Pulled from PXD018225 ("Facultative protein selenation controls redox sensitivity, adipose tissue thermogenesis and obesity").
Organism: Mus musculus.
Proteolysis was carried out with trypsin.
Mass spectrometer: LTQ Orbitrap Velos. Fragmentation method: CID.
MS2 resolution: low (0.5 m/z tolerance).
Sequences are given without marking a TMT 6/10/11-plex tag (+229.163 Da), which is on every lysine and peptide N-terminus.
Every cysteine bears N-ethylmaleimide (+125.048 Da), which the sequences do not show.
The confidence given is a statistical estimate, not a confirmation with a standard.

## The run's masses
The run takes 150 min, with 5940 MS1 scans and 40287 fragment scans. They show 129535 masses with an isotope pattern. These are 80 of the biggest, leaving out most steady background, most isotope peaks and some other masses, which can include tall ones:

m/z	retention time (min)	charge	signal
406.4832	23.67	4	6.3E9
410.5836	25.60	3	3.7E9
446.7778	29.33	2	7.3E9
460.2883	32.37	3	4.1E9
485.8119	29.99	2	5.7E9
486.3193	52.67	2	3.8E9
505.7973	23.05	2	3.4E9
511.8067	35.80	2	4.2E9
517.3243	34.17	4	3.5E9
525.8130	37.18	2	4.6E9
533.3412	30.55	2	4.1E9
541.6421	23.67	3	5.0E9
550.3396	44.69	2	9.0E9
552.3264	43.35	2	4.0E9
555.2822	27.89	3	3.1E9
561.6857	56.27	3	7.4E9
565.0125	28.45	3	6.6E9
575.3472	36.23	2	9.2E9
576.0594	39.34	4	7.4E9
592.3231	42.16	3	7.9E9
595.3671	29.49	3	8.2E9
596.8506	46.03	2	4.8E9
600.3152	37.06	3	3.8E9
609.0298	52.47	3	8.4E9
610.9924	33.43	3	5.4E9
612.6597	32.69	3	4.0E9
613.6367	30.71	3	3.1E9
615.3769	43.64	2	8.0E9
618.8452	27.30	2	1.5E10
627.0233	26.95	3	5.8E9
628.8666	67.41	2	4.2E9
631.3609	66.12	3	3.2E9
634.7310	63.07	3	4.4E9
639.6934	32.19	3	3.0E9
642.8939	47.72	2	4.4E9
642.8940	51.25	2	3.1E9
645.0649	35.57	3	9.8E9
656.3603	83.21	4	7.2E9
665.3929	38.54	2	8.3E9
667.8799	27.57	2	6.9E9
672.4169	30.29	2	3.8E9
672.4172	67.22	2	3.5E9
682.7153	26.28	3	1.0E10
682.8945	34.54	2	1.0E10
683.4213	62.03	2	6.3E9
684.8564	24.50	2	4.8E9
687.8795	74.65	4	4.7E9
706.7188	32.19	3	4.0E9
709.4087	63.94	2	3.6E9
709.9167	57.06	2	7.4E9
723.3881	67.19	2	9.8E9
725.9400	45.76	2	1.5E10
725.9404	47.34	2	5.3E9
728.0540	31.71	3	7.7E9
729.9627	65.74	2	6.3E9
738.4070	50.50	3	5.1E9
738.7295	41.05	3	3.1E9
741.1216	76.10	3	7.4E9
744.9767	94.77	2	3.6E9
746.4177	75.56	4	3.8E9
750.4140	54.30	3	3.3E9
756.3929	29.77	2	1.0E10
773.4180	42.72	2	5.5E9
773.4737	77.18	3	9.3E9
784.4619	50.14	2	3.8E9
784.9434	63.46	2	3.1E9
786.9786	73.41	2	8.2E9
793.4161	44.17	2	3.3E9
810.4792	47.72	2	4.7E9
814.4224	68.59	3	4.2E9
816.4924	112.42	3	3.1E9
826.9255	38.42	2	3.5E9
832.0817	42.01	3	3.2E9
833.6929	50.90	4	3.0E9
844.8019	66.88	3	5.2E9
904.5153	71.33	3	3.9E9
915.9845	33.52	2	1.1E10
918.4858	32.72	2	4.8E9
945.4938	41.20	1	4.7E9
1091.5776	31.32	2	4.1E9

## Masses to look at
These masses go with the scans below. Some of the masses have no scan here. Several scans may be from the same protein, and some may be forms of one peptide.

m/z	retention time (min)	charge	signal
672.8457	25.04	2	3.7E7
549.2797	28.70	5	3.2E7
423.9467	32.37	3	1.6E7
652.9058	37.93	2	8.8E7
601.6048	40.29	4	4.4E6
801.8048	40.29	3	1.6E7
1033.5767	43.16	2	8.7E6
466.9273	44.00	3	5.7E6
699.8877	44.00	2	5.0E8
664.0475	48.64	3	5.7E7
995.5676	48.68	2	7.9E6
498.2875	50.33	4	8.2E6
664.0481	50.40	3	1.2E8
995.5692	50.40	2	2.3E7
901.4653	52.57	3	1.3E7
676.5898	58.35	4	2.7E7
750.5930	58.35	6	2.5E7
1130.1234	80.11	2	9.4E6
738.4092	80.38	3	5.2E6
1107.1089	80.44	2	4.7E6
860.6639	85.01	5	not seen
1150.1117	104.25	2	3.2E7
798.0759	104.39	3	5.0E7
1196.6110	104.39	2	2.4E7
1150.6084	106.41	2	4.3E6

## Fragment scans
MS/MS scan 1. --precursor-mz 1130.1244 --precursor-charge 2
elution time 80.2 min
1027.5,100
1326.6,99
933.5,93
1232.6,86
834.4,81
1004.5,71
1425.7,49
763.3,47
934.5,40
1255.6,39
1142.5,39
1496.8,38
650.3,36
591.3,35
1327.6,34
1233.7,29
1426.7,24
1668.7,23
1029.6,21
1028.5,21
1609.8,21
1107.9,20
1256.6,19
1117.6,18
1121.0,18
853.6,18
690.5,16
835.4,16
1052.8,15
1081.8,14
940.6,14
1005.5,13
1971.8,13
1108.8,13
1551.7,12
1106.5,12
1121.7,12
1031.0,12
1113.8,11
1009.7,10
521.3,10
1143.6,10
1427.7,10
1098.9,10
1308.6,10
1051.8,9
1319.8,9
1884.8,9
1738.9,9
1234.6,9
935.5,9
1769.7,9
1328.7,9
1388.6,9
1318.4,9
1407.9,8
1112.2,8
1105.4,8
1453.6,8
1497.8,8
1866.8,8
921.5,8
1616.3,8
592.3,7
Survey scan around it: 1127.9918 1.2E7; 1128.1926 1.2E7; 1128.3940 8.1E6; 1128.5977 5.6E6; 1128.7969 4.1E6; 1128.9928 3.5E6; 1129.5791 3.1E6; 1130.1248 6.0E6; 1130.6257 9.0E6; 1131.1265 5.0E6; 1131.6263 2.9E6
Plausible peptides:
- YQELAVALDSSYVTNK - 0.99
Explained peaks: 521.3 [b2], 591.3 [y3], 592.3 [y3 13C], 650.3 [b3], 690.5 [y4], 763.3 [b4], 834.4 [b5], 853.6 [y5], 933.5 [b6], 934.5 [b6 13C], 940.6 [y6], 1004.5 [b7], 1005.5 [b7 13C], 1027.5 [y7], 1028.5 [y7 13C], 1117.6 [b8], 1121.0 [prec-H2O²⁺], 1142.5 [y8], 1143.6 [y8 13C], 1232.6 [b9], 1233.7 [b9 13C], 1255.6 [y9], 1256.6 [y9 13C], 1308.6 [y10-H2O], 1319.8 [b10], 1326.6 [y10], 1327.6 [y10 13C], 1388.6 [b11-H2O], 1425.7 [y11], 1426.7 [y11 13C], 1496.8 [y12], 1497.8 [y12 13C], 1551.7 [b12-H2O], 1609.8 [y13], 1668.7 [b13], 1738.9 [y14], 1769.7 [b14]

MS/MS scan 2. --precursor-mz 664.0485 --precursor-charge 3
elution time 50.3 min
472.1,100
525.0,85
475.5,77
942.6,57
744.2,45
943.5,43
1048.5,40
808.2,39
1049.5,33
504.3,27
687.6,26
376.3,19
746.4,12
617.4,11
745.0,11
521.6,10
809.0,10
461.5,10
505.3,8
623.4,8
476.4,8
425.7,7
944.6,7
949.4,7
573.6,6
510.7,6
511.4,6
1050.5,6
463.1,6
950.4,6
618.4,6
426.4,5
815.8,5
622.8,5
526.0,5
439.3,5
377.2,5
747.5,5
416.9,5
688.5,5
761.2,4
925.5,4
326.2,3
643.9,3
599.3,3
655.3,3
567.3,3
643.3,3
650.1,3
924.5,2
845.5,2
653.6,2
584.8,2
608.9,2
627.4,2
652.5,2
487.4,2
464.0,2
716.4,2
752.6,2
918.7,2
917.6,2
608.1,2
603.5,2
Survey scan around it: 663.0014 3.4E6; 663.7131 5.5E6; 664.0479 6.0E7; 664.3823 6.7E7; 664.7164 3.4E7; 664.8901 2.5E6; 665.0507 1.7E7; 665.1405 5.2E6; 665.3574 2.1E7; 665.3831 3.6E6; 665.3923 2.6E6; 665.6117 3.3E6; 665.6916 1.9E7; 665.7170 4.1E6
Plausible peptides:
- HCPSAVVPVELQK - 0.99
Explained peaks: 376.3 [y1], 377.2 [y1 13C], 425.7 [b5²⁺], 472.1 [y6²⁺], 475.5 [b6²⁺], 504.3 [y2], 505.3 [y2 13C], 521.6 [y7²⁺], 525.0 [b7²⁺], 567.3 [a2], 617.4 [y3], 618.4 [y3 13C], 622.8 [b9²⁺], 687.6 [b10²⁺], 744.2 [b11²⁺], 746.4 [y4], 747.5 [y4 13C], 808.2 [b12²⁺], 845.5 [y5], 942.6 [y6], 943.5 [y6 13C], 949.4 [b6], 1048.5 [b7], 1049.5 [b7 13C]

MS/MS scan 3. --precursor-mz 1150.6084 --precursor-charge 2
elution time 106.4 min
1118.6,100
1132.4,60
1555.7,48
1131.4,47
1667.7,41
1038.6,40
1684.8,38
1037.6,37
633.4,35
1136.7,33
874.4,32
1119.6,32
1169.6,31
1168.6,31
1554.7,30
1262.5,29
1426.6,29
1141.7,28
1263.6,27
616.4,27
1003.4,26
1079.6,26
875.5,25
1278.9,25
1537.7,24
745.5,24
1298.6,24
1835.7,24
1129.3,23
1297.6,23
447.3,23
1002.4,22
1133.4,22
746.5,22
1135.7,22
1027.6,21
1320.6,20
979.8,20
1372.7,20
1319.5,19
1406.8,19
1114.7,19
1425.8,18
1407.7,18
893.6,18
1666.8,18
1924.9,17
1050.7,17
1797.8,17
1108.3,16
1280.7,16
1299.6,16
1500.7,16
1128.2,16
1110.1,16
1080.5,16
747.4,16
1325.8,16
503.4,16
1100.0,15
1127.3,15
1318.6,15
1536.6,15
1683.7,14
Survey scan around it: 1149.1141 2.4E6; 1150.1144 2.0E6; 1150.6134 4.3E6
Plausible peptides:
- SWIEEQ(deam)EMGSFLSVAK - 0.90
Explained peaks: 447.3 [y2], 616.4 [b3 or y4-NH3], 633.4 [y4], 745.5 [b4], 874.4 [b5], 893.6 [y6], 1003.4 [b6], 1037.6 [y8], 1132.4 [b7], 1133.4 [b7 13C], 1141.7 [prec-H2O²⁺], 1168.6 [y9], 1263.6 [b8], 1280.7 [y10-NH3], 1297.6 [y10], 1320.6 [b9], 1426.6 [y11], 1536.6 [b11-H2O], 1537.7 [y12-H2O or b11-NH3], 1554.7 [b11], 1555.7 [y12], 1666.8 [y13-H2O], 1667.7 [b12], 1684.8 [y13], 1797.8 [y14], 1835.7 [b14-H2O], 1924.9 [b15]

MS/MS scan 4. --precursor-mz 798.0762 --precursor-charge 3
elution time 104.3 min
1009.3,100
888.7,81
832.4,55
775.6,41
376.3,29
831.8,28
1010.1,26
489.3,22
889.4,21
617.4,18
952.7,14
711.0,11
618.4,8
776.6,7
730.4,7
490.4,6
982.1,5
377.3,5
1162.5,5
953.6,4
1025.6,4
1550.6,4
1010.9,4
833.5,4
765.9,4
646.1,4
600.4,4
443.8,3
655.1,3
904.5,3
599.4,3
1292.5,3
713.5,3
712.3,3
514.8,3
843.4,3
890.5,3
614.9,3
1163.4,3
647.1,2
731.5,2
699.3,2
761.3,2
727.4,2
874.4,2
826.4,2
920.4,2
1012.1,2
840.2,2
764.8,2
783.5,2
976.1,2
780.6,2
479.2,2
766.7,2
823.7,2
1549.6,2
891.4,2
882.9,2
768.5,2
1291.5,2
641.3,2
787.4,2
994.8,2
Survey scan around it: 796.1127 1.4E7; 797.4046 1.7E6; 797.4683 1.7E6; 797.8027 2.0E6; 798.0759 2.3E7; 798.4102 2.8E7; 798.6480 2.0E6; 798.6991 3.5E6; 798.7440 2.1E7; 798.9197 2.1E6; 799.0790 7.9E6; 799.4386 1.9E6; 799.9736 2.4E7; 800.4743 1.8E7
Plausible peptides:
- VDMTCEEEEELLQLK - 0.90
Explained peaks: 376.3 [y1], 377.3 [y1 13C], 489.3 [y2], 490.4 [y2 13C], 599.4 [y3-H2O], 600.4 [y3-NH3], 617.4 [y3], 618.4 [y3 13C], 711.0 [b9²⁺], 713.5 [y4-NH3], 730.4 [y4], 731.5 [y4 13C], 775.6 [b10²⁺], 831.8 [b11²⁺], 888.7 [b12²⁺], 904.5 [b5], 952.7 [b13²⁺], 1009.3 [b14²⁺], 1162.5 [b7], 1163.4 [b7 13C], 1291.5 [b8], 1549.6 [b10]

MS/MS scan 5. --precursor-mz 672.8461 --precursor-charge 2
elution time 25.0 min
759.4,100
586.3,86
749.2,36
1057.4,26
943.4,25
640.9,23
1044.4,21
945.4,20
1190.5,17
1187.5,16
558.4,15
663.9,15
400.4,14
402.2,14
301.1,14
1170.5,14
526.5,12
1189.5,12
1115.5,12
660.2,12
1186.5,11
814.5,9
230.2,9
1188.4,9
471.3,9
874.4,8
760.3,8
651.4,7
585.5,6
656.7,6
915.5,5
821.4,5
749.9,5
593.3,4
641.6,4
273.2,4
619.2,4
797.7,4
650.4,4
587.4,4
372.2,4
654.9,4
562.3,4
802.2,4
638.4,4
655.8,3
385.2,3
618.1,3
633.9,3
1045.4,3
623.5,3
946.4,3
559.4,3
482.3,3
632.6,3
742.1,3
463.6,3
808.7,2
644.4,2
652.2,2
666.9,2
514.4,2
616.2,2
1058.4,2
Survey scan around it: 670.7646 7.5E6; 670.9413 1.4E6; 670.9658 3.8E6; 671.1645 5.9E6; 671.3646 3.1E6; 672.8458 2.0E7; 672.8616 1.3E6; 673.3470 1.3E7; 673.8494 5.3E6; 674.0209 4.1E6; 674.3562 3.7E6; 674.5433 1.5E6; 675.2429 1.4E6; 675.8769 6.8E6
Plausible peptides:
- AVADCENIR - 0.99
Explained peaks: 273.2 [a1], 301.1 [b1], 372.2 [a2], 385.2 [y3-NH3], 400.4 [b2], 402.2 [y3], 471.3 [b3], 586.3 [b4], 587.4 [b4 13C], 663.9 [prec-H2O²⁺], 759.4 [y5], 760.3 [y5 13C], 814.5 [b5], 874.4 [y6], 915.5 [a6], 943.4 [b6], 945.4 [y7], 946.4 [y7 13C], 1044.4 [y8], 1045.4 [y8 13C], 1057.4 [b7], 1058.4 [b7 13C], 1170.5 [b8]

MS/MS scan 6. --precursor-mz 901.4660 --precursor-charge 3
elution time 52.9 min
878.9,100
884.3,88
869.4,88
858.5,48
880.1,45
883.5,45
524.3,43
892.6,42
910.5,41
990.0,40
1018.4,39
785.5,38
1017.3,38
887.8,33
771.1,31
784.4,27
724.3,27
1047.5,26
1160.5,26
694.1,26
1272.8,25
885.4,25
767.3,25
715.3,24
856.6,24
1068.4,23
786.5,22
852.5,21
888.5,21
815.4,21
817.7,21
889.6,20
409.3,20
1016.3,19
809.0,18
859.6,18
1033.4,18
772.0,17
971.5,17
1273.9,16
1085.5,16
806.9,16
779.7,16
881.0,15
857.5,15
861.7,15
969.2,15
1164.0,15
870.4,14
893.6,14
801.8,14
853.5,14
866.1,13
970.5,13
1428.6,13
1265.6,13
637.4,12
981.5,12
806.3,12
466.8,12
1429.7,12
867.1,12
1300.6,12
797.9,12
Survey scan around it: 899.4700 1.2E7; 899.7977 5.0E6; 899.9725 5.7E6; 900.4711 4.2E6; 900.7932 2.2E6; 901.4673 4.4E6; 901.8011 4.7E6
Plausible peptides:
- DKDDDLPQ(deam)FTSAGESFNK - 0.95
Explained peaks: 409.3 [b3²⁺], 466.8 [b4²⁺], 524.3 [b5²⁺], 637.4 [y3], 694.1 [b8²⁺], 724.3 [y4], 767.3 [b9²⁺], 809.0 [b10-H2O²⁺], 852.5 [b11-H2O²⁺], 861.7 [b11²⁺], 910.5 [y6], 981.5 [y7], 990.0 [b14²⁺], 1033.4 [b15²⁺], 1047.5 [b5], 1068.4 [y8], 1160.5 [b6], 1164.0 [b17²⁺]

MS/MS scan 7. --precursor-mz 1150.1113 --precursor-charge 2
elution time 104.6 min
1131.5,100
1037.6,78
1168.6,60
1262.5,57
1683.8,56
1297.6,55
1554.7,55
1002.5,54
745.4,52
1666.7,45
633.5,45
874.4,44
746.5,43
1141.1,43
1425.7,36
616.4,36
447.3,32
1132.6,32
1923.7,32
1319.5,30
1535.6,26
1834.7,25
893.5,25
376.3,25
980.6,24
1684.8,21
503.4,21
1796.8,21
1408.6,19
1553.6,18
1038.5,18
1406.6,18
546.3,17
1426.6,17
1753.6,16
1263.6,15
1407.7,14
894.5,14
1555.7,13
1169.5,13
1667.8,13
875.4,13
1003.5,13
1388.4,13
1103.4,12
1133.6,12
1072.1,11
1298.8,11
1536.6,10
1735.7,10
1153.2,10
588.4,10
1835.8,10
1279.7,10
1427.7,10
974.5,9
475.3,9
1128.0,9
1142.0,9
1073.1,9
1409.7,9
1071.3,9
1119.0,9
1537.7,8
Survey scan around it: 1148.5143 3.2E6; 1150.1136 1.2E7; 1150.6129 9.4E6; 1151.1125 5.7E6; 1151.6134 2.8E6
Against scan 3, the neutral mass is about 0.99 Da lighter. The peaks in common include scan 3's b4, b5, y2, y4, y6, y8, y9 and y10.
Plausible peptides:
- SWIEEQEMGSFLSVAK - 0.99
Explained peaks: 376.3 [y1], 447.3 [y2], 475.3 [a2], 503.4 [b2], 546.3 [y3], 588.4 [a3], 616.4 [b3], 633.5 [y4], 745.4 [b4], 746.5 [y5], 874.4 [b5], 875.4 [b5 13C], 893.5 [y6], 894.5 [y6 13C], 974.5 [a6], 980.6 [y7], 1002.5 [b6], 1003.5 [b6 13C], 1037.6 [y8], 1038.5 [y8 13C], 1103.4 [a7], 1131.5 [b7], 1132.6 [b7 13C], 1141.1 [prec-H2O²⁺], 1168.6 [y9], 1169.5 [y9 13C], 1262.5 [b8], 1263.6 [b8 13C], 1279.7 [y10-H2O], 1297.6 [y10], 1298.8 [y10 13C], 1319.5 [b9], 1406.6 [b10], 1408.6 [y11-NH3], 1409.7 [y11-NH3 13C], 1425.7 [y11], 1426.6 [y11 13C], 1535.6 [b11-H2O], 1553.6 [b11], 1554.7 [y12], 1555.7 [y12 13C], 1666.7 [b12], 1667.8 [b12 13C], 1683.8 [y13], 1684.8 [y13 13C], 1753.6 [b13], 1796.8 [y14]

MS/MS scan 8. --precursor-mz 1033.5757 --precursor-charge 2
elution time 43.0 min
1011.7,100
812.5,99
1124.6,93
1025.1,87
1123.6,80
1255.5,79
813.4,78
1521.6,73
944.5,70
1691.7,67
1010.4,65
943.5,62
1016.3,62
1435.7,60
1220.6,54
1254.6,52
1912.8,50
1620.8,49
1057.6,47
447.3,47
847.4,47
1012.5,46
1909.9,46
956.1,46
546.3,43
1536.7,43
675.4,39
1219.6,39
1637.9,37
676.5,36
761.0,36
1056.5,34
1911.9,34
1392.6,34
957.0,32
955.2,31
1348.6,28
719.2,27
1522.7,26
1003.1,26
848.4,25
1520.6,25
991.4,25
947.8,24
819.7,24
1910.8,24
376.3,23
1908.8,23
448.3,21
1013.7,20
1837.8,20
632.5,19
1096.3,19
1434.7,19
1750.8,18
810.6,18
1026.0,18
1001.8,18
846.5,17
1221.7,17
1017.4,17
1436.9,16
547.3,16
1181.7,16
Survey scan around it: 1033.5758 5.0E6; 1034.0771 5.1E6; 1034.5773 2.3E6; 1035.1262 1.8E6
Plausible peptides:
- SLTTSQYLMHEVAK - 0.99
Explained peaks: 376.3 [y1], 447.3 [y2], 546.3 [y3], 547.3 [y3 13C], 632.5 [b4], 675.4 [y4], 719.2 [b5], 761.0 [b11²⁺], 812.5 [y5], 847.4 [b6], 848.4 [b6 13C], 943.5 [y6], 1010.4 [b7], 1056.5 [y7], 1123.6 [b8], 1219.6 [y8], 1254.6 [b9], 1434.7 [y10]

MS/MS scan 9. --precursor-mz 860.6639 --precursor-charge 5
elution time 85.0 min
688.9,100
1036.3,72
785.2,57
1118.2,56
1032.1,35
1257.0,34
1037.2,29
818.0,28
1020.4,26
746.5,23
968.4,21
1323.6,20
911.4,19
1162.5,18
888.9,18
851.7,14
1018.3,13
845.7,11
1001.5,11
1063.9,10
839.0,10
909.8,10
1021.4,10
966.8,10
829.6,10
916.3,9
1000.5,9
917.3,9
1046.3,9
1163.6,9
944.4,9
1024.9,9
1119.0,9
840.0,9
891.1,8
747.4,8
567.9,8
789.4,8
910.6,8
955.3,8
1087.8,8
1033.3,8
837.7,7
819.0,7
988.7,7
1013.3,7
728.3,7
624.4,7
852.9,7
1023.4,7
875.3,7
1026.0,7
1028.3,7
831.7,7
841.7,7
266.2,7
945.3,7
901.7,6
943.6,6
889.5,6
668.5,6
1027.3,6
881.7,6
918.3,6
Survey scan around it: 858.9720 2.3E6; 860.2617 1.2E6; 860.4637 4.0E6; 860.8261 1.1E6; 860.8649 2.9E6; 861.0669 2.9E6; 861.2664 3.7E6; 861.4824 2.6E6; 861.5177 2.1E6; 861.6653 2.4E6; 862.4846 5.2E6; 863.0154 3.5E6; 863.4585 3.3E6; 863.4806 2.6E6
Plausible peptides:
- ANLEAFTADKDIAITSDKPAAAVGMAGSFTDAERR via the M+1 peak - 0.90
Explained peaks: 266.2 [y4²⁺], 688.9 [y18³⁺], 728.3 [b5], 818.0 [b11²⁺], 875.3 [b6], 888.9 [y24³⁺], 966.8 [b14²⁺], 968.4 [b22³⁺], 1001.5 [b23³⁺], 1020.4 [y9-H2O or b24³⁺], 1032.1 [y18²⁺], 1046.3 [y26³⁺], 1118.2 [b17²⁺], 1162.5 [b9], 1163.6 [b9 13C], 1257.0 [b31³⁺], 1323.6 [b33³⁺ or y24-H2O²⁺]

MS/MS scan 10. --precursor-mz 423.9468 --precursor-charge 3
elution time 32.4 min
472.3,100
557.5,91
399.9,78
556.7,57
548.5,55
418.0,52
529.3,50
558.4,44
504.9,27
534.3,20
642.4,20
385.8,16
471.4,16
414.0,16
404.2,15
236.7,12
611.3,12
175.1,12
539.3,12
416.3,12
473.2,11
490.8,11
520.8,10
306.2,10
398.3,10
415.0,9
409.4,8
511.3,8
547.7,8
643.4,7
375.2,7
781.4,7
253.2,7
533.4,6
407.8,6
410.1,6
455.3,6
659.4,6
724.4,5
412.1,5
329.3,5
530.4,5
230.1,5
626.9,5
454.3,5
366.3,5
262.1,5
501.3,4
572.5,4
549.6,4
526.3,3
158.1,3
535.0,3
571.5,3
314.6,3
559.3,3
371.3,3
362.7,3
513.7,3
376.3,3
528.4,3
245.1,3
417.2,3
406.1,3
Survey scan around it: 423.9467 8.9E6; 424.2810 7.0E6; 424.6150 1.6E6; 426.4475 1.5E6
Plausible peptides:
- VSLLRPLSR - 0.99
Explained peaks: 158.1 [y1-NH3], 175.1 [y1], 236.7 [y4²⁺], 245.1 [y2-NH3], 262.1 [y2], 329.3 [b1], 371.3 [y6²⁺], 375.2 [y3], 398.3 [b2-H2O], 399.9 [b5²⁺], 416.3 [b2], 417.2 [b2 13C], 418.0 [prec-H2O³⁺], 454.3 [y4-H2O], 471.4 [y8²⁺], 472.3 [y4], 473.2 [y4 13C], 501.3 [a3], 504.9 [b7²⁺], 511.3 [b3-H2O], 529.3 [b3], 530.4 [b3 13C], 539.3 [b8-H2O²⁺], 548.5 [b8²⁺], 611.3 [y5-NH3], 642.4 [b4], 643.4 [b4 13C]

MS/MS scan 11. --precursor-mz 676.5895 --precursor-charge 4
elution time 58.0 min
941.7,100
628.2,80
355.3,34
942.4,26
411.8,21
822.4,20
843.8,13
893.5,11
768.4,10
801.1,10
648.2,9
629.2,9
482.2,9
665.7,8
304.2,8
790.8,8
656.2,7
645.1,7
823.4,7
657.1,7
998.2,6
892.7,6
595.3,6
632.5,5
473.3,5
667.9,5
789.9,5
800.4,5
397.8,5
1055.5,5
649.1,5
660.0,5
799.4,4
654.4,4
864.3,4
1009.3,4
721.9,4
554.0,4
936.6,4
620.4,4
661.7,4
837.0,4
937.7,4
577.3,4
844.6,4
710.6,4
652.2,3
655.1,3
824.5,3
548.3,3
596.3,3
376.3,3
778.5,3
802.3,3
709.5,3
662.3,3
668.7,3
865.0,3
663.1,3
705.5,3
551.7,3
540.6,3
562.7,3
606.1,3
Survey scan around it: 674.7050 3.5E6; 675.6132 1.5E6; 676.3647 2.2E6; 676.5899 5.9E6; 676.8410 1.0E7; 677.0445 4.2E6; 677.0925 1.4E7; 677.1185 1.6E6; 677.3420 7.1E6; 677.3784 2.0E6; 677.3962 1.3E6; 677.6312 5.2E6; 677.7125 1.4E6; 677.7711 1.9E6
Plausible peptides:
- DHINLPGFCGQNPLRGPNDER - 0.99
Explained peaks: 304.2 [y2], 355.3 [b4²⁺], 411.8 [b5²⁺], 482.2 [b2], 577.3 [b3-H2O], 595.3 [b3], 628.2 [y16³⁺], 648.2 [y11²⁺], 665.7 [y17³⁺], 709.5 [b4], 790.8 [y13²⁺], 801.1 [b19³⁺], 822.4 [b5], 823.4 [b5 13C], 843.8 [b20³⁺], 941.7 [y16²⁺]

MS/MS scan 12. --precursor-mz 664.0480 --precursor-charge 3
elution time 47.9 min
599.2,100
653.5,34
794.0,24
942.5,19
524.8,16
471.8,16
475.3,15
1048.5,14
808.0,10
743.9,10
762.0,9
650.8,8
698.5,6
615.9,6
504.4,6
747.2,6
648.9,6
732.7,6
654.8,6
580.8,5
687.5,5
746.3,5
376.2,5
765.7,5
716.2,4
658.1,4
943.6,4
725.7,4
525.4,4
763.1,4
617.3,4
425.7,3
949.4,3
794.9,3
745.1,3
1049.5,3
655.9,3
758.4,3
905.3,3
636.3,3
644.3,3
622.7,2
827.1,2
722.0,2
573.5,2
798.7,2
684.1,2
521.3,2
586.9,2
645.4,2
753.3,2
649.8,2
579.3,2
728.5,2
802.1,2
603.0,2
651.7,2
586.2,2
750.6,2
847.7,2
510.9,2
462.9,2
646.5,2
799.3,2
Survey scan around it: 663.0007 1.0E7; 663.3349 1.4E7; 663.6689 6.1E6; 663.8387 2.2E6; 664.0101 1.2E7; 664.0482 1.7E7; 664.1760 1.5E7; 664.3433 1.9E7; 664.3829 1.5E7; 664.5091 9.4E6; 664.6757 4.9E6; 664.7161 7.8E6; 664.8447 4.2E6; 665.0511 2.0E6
The same precursor as scan 2, but 2 min earlier. The peaks in common include scan 2's b12²⁺, y1, y2, y3, y4, y6, y6²⁺ and y7²⁺.
Plausible peptides:
- HCPSAVVPVELQK - 0.99
Explained peaks: 376.2 [y1], 471.8 [y6²⁺], 475.3 [b6²⁺], 504.4 [y2], 521.3 [y7²⁺], 524.8 [b7²⁺], 599.2 [y3-H2O], 617.3 [y3], 687.5 [b10²⁺], 698.5 [y11²⁺], 743.9 [b11²⁺], 746.3 [y4], 808.0 [b12²⁺], 942.5 [y6], 943.6 [y6 13C], 949.4 [b6], 1048.5 [b7], 1049.5 [b7 13C]

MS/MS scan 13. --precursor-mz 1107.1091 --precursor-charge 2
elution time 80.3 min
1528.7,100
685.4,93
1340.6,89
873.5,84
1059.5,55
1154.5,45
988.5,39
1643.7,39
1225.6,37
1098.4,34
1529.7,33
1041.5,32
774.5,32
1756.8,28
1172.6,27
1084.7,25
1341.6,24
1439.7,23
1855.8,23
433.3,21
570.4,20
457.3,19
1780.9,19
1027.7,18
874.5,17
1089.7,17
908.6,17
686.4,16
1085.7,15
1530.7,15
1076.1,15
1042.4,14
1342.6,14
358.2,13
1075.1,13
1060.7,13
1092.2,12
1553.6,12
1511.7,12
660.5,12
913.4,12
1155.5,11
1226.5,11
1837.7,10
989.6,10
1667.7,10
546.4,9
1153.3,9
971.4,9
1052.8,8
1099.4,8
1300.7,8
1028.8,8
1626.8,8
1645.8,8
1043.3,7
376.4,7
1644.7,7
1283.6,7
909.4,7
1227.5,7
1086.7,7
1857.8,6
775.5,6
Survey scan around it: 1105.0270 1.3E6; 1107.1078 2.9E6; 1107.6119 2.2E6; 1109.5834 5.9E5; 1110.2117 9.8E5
Plausible peptides:
- QVIDCQLADVNNLGK - 0.99
Explained peaks: 358.2 [b1], 376.4 [y1], 433.3 [y2], 457.3 [b2], 546.4 [y3], 570.4 [b3], 660.5 [y4], 685.4 [b4], 686.4 [b4 13C], 774.5 [y5], 775.5 [y5 13C], 873.5 [y6], 874.5 [y6 13C], 913.4 [b5], 971.4 [y7-NH3], 988.5 [y7], 989.6 [y7 13C], 1041.5 [b6], 1042.4 [b6 13C], 1059.5 [y8], 1060.7 [y8 13C], 1098.4 [prec-H2O²⁺], 1154.5 [b7], 1155.5 [b7 13C], 1172.6 [y9], 1225.6 [b8], 1226.5 [b8 13C], 1283.6 [y10-NH3], 1300.7 [y10], 1340.6 [b9], 1341.6 [b9 13C], 1439.7 [b10], 1511.7 [y11-NH3], 1528.7 [y11], 1529.7 [y11 13C], 1553.6 [b11], 1626.8 [y12-NH3], 1643.7 [y12], 1644.7 [y12 13C], 1667.7 [b12], 1756.8 [y13], 1780.9 [b13], 1855.8 [y14]

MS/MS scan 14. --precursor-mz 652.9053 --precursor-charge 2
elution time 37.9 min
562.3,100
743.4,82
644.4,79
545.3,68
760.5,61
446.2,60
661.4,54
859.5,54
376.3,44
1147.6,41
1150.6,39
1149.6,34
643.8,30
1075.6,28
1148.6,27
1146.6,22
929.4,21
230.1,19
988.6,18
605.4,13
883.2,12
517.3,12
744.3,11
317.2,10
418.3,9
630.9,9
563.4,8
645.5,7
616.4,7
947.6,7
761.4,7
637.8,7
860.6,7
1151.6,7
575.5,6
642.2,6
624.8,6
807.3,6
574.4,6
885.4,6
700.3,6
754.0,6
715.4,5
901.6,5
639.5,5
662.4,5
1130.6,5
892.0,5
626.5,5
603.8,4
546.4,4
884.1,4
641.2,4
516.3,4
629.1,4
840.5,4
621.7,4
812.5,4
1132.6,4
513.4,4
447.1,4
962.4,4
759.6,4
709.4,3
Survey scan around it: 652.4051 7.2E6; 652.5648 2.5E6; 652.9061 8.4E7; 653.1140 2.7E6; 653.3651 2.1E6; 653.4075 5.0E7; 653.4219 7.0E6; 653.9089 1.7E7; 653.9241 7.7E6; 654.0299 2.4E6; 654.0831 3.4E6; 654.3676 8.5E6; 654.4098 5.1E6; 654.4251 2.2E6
Plausible peptides:
- SEVVVWK - 0.99
Explained peaks: 317.2 [b1], 376.3 [y1], 418.3 [a2], 446.2 [b2], 447.1 [b2 13C], 517.3 [a3], 545.3 [b3], 546.4 [b3 13C], 562.3 [y2], 563.4 [y2 13C], 616.4 [a4], 643.8 [prec-H2O²⁺], 661.4 [y3], 662.4 [y3 13C], 715.4 [a5], 743.4 [b5], 744.3 [b5 13C], 760.5 [y4], 761.4 [y4 13C], 859.5 [y5], 860.6 [y5 13C], 901.6 [a6], 929.4 [b6], 988.6 [y6]

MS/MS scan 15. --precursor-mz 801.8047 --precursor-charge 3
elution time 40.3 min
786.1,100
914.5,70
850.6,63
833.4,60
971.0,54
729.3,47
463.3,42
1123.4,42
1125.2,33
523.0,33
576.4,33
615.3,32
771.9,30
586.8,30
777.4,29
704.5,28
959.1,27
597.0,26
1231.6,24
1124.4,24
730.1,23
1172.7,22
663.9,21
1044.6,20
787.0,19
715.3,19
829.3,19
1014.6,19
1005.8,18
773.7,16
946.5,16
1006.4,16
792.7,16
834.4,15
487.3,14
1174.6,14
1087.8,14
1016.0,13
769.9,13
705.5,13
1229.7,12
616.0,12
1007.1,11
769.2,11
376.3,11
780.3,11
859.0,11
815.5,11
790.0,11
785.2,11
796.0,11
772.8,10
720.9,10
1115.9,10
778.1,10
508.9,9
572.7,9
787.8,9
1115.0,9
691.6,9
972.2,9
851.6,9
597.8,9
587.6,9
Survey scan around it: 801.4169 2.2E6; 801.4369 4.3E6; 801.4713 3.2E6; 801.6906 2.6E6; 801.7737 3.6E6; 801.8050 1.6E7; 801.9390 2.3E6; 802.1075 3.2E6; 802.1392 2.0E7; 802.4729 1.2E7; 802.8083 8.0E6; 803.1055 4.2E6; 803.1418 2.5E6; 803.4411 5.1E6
Plausible peptides:
- SKQLEQGPMIEQLSK - 0.99
Explained peaks: 376.3 [y1], 463.3 [y2], 523.0 [b5²⁺], 576.4 [y3], 586.8 [b6²⁺], 615.3 [b7²⁺], 663.9 [b8²⁺], 704.5 [y4], 705.5 [y4 13C], 729.3 [b9²⁺], 786.1 [b10²⁺], 796.0 [prec-H2O³⁺], 833.4 [y5], 834.4 [y5 13C], 850.6 [b11²⁺], 914.5 [b12²⁺], 946.5 [y6], 971.0 [b13²⁺], 1014.6 [b14²⁺], 1044.6 [b5], 1172.7 [b6], 1174.6 [y8], 1229.7 [b7], 1231.6 [y9]

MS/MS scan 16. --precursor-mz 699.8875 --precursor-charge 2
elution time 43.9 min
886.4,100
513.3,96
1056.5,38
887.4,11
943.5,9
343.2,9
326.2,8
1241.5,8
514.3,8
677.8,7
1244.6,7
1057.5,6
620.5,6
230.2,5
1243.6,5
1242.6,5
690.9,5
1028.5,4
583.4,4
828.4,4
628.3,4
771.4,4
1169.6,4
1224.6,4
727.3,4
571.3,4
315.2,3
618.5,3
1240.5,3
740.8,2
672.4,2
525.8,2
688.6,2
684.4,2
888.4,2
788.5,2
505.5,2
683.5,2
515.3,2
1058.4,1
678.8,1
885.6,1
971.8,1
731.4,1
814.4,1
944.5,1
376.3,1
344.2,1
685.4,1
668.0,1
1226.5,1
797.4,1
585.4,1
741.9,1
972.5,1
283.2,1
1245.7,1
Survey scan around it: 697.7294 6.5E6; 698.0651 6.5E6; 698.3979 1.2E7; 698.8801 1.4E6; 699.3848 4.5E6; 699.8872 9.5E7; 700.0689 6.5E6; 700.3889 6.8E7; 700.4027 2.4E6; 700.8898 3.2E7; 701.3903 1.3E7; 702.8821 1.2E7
Plausible peptides:
- ICTVDGIPAR - 0.99
Explained peaks: 315.2 [a1], 326.2 [y3-NH3], 343.2 [b1 or y3], 513.3 [y5], 514.3 [y5 13C], 571.3 [b2], 628.3 [y6], 672.4 [b3], 690.9 [prec-H2O²⁺], 727.3 [y7], 771.4 [b4], 828.4 [y8], 886.4 [b5], 887.4 [b5 13C], 943.5 [b6], 944.5 [b6 13C], 1028.5 [a7], 1056.5 [y9], 1057.5 [y9 13C], 1224.6 [b9]

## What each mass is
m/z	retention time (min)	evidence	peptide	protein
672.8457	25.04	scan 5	AVADCENIR	Grpel2
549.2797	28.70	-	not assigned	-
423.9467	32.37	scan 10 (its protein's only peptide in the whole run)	VSLLRPLSR	Hexosyltransferase (Q80TE1) (rests on one peptide)
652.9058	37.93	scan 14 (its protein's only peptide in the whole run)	SEVVVWK	Qsox2 (rests on one peptide)
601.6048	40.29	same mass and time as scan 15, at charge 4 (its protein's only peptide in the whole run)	SKQLEQGPMIEQLSK	Mrpl42 (rests on one peptide)
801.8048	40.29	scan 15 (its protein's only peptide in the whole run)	SKQLEQGPMIEQLSK	Mrpl42 (rests on one peptide)
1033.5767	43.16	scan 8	SLTTSQYLMHEVAK	FAM120A
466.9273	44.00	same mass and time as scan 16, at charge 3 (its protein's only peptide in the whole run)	ICTVDGIPAR	Rras (rests on one peptide)
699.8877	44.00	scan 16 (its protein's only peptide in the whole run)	ICTVDGIPAR	Rras (rests on one peptide)
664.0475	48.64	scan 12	HCPSAVVPVELQK	FAM120A
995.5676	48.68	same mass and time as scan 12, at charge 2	HCPSAVVPVELQK	FAM120A
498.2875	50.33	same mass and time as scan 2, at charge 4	HCPSAVVPVELQK	FAM120A
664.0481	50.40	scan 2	HCPSAVVPVELQK	FAM120A
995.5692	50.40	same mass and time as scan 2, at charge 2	HCPSAVVPVELQK	FAM120A
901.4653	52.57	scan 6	DKDDDLPQ(deam)FTSAGESFNK	Lap3
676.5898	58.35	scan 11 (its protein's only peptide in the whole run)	DHINLPGFCGQNPLRGPNDER	Pnp (rests on one peptide)
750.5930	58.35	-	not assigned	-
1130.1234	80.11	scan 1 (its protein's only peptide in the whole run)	YQELAVALDSSYVTNK	Golga2 (rests on one peptide)
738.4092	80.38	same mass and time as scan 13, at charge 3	QVIDCQLADVNNLGK	Lap3
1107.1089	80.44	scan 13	QVIDCQLADVNNLGK	Lap3
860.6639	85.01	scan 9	ANLEAFTADKDIAITSDKPAAAVGMAGSFTDAERR via the M+1 peak	Kif5b
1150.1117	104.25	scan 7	SWIEEQEMGSFLSVAK	Lap3
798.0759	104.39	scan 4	VDMTCEEEEELLQLK	Fkbp8 (or a close relative)
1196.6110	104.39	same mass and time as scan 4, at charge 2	VDMTCEEEEELLQLK	Fkbp8 (or a close relative)
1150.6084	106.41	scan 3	SWIEEQ(deam)EMGSFLSVAK	Lap3

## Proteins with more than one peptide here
- Scans 2, 8 and 12: 2 peptides of Constitutive coactivator of PPAR-gamma-like protein 1 (FAM120A, Q6A0A9). These scans cover residues 13-25 and 211-224 of its 1112 residues.
- Scans 3, 6, 7 and 13: 3 peptides of Cytosol aminopeptidase (Lap3, Q9CPY7). These scans cover residues 44-61, 238-253 and 441-455 of its 519 residues.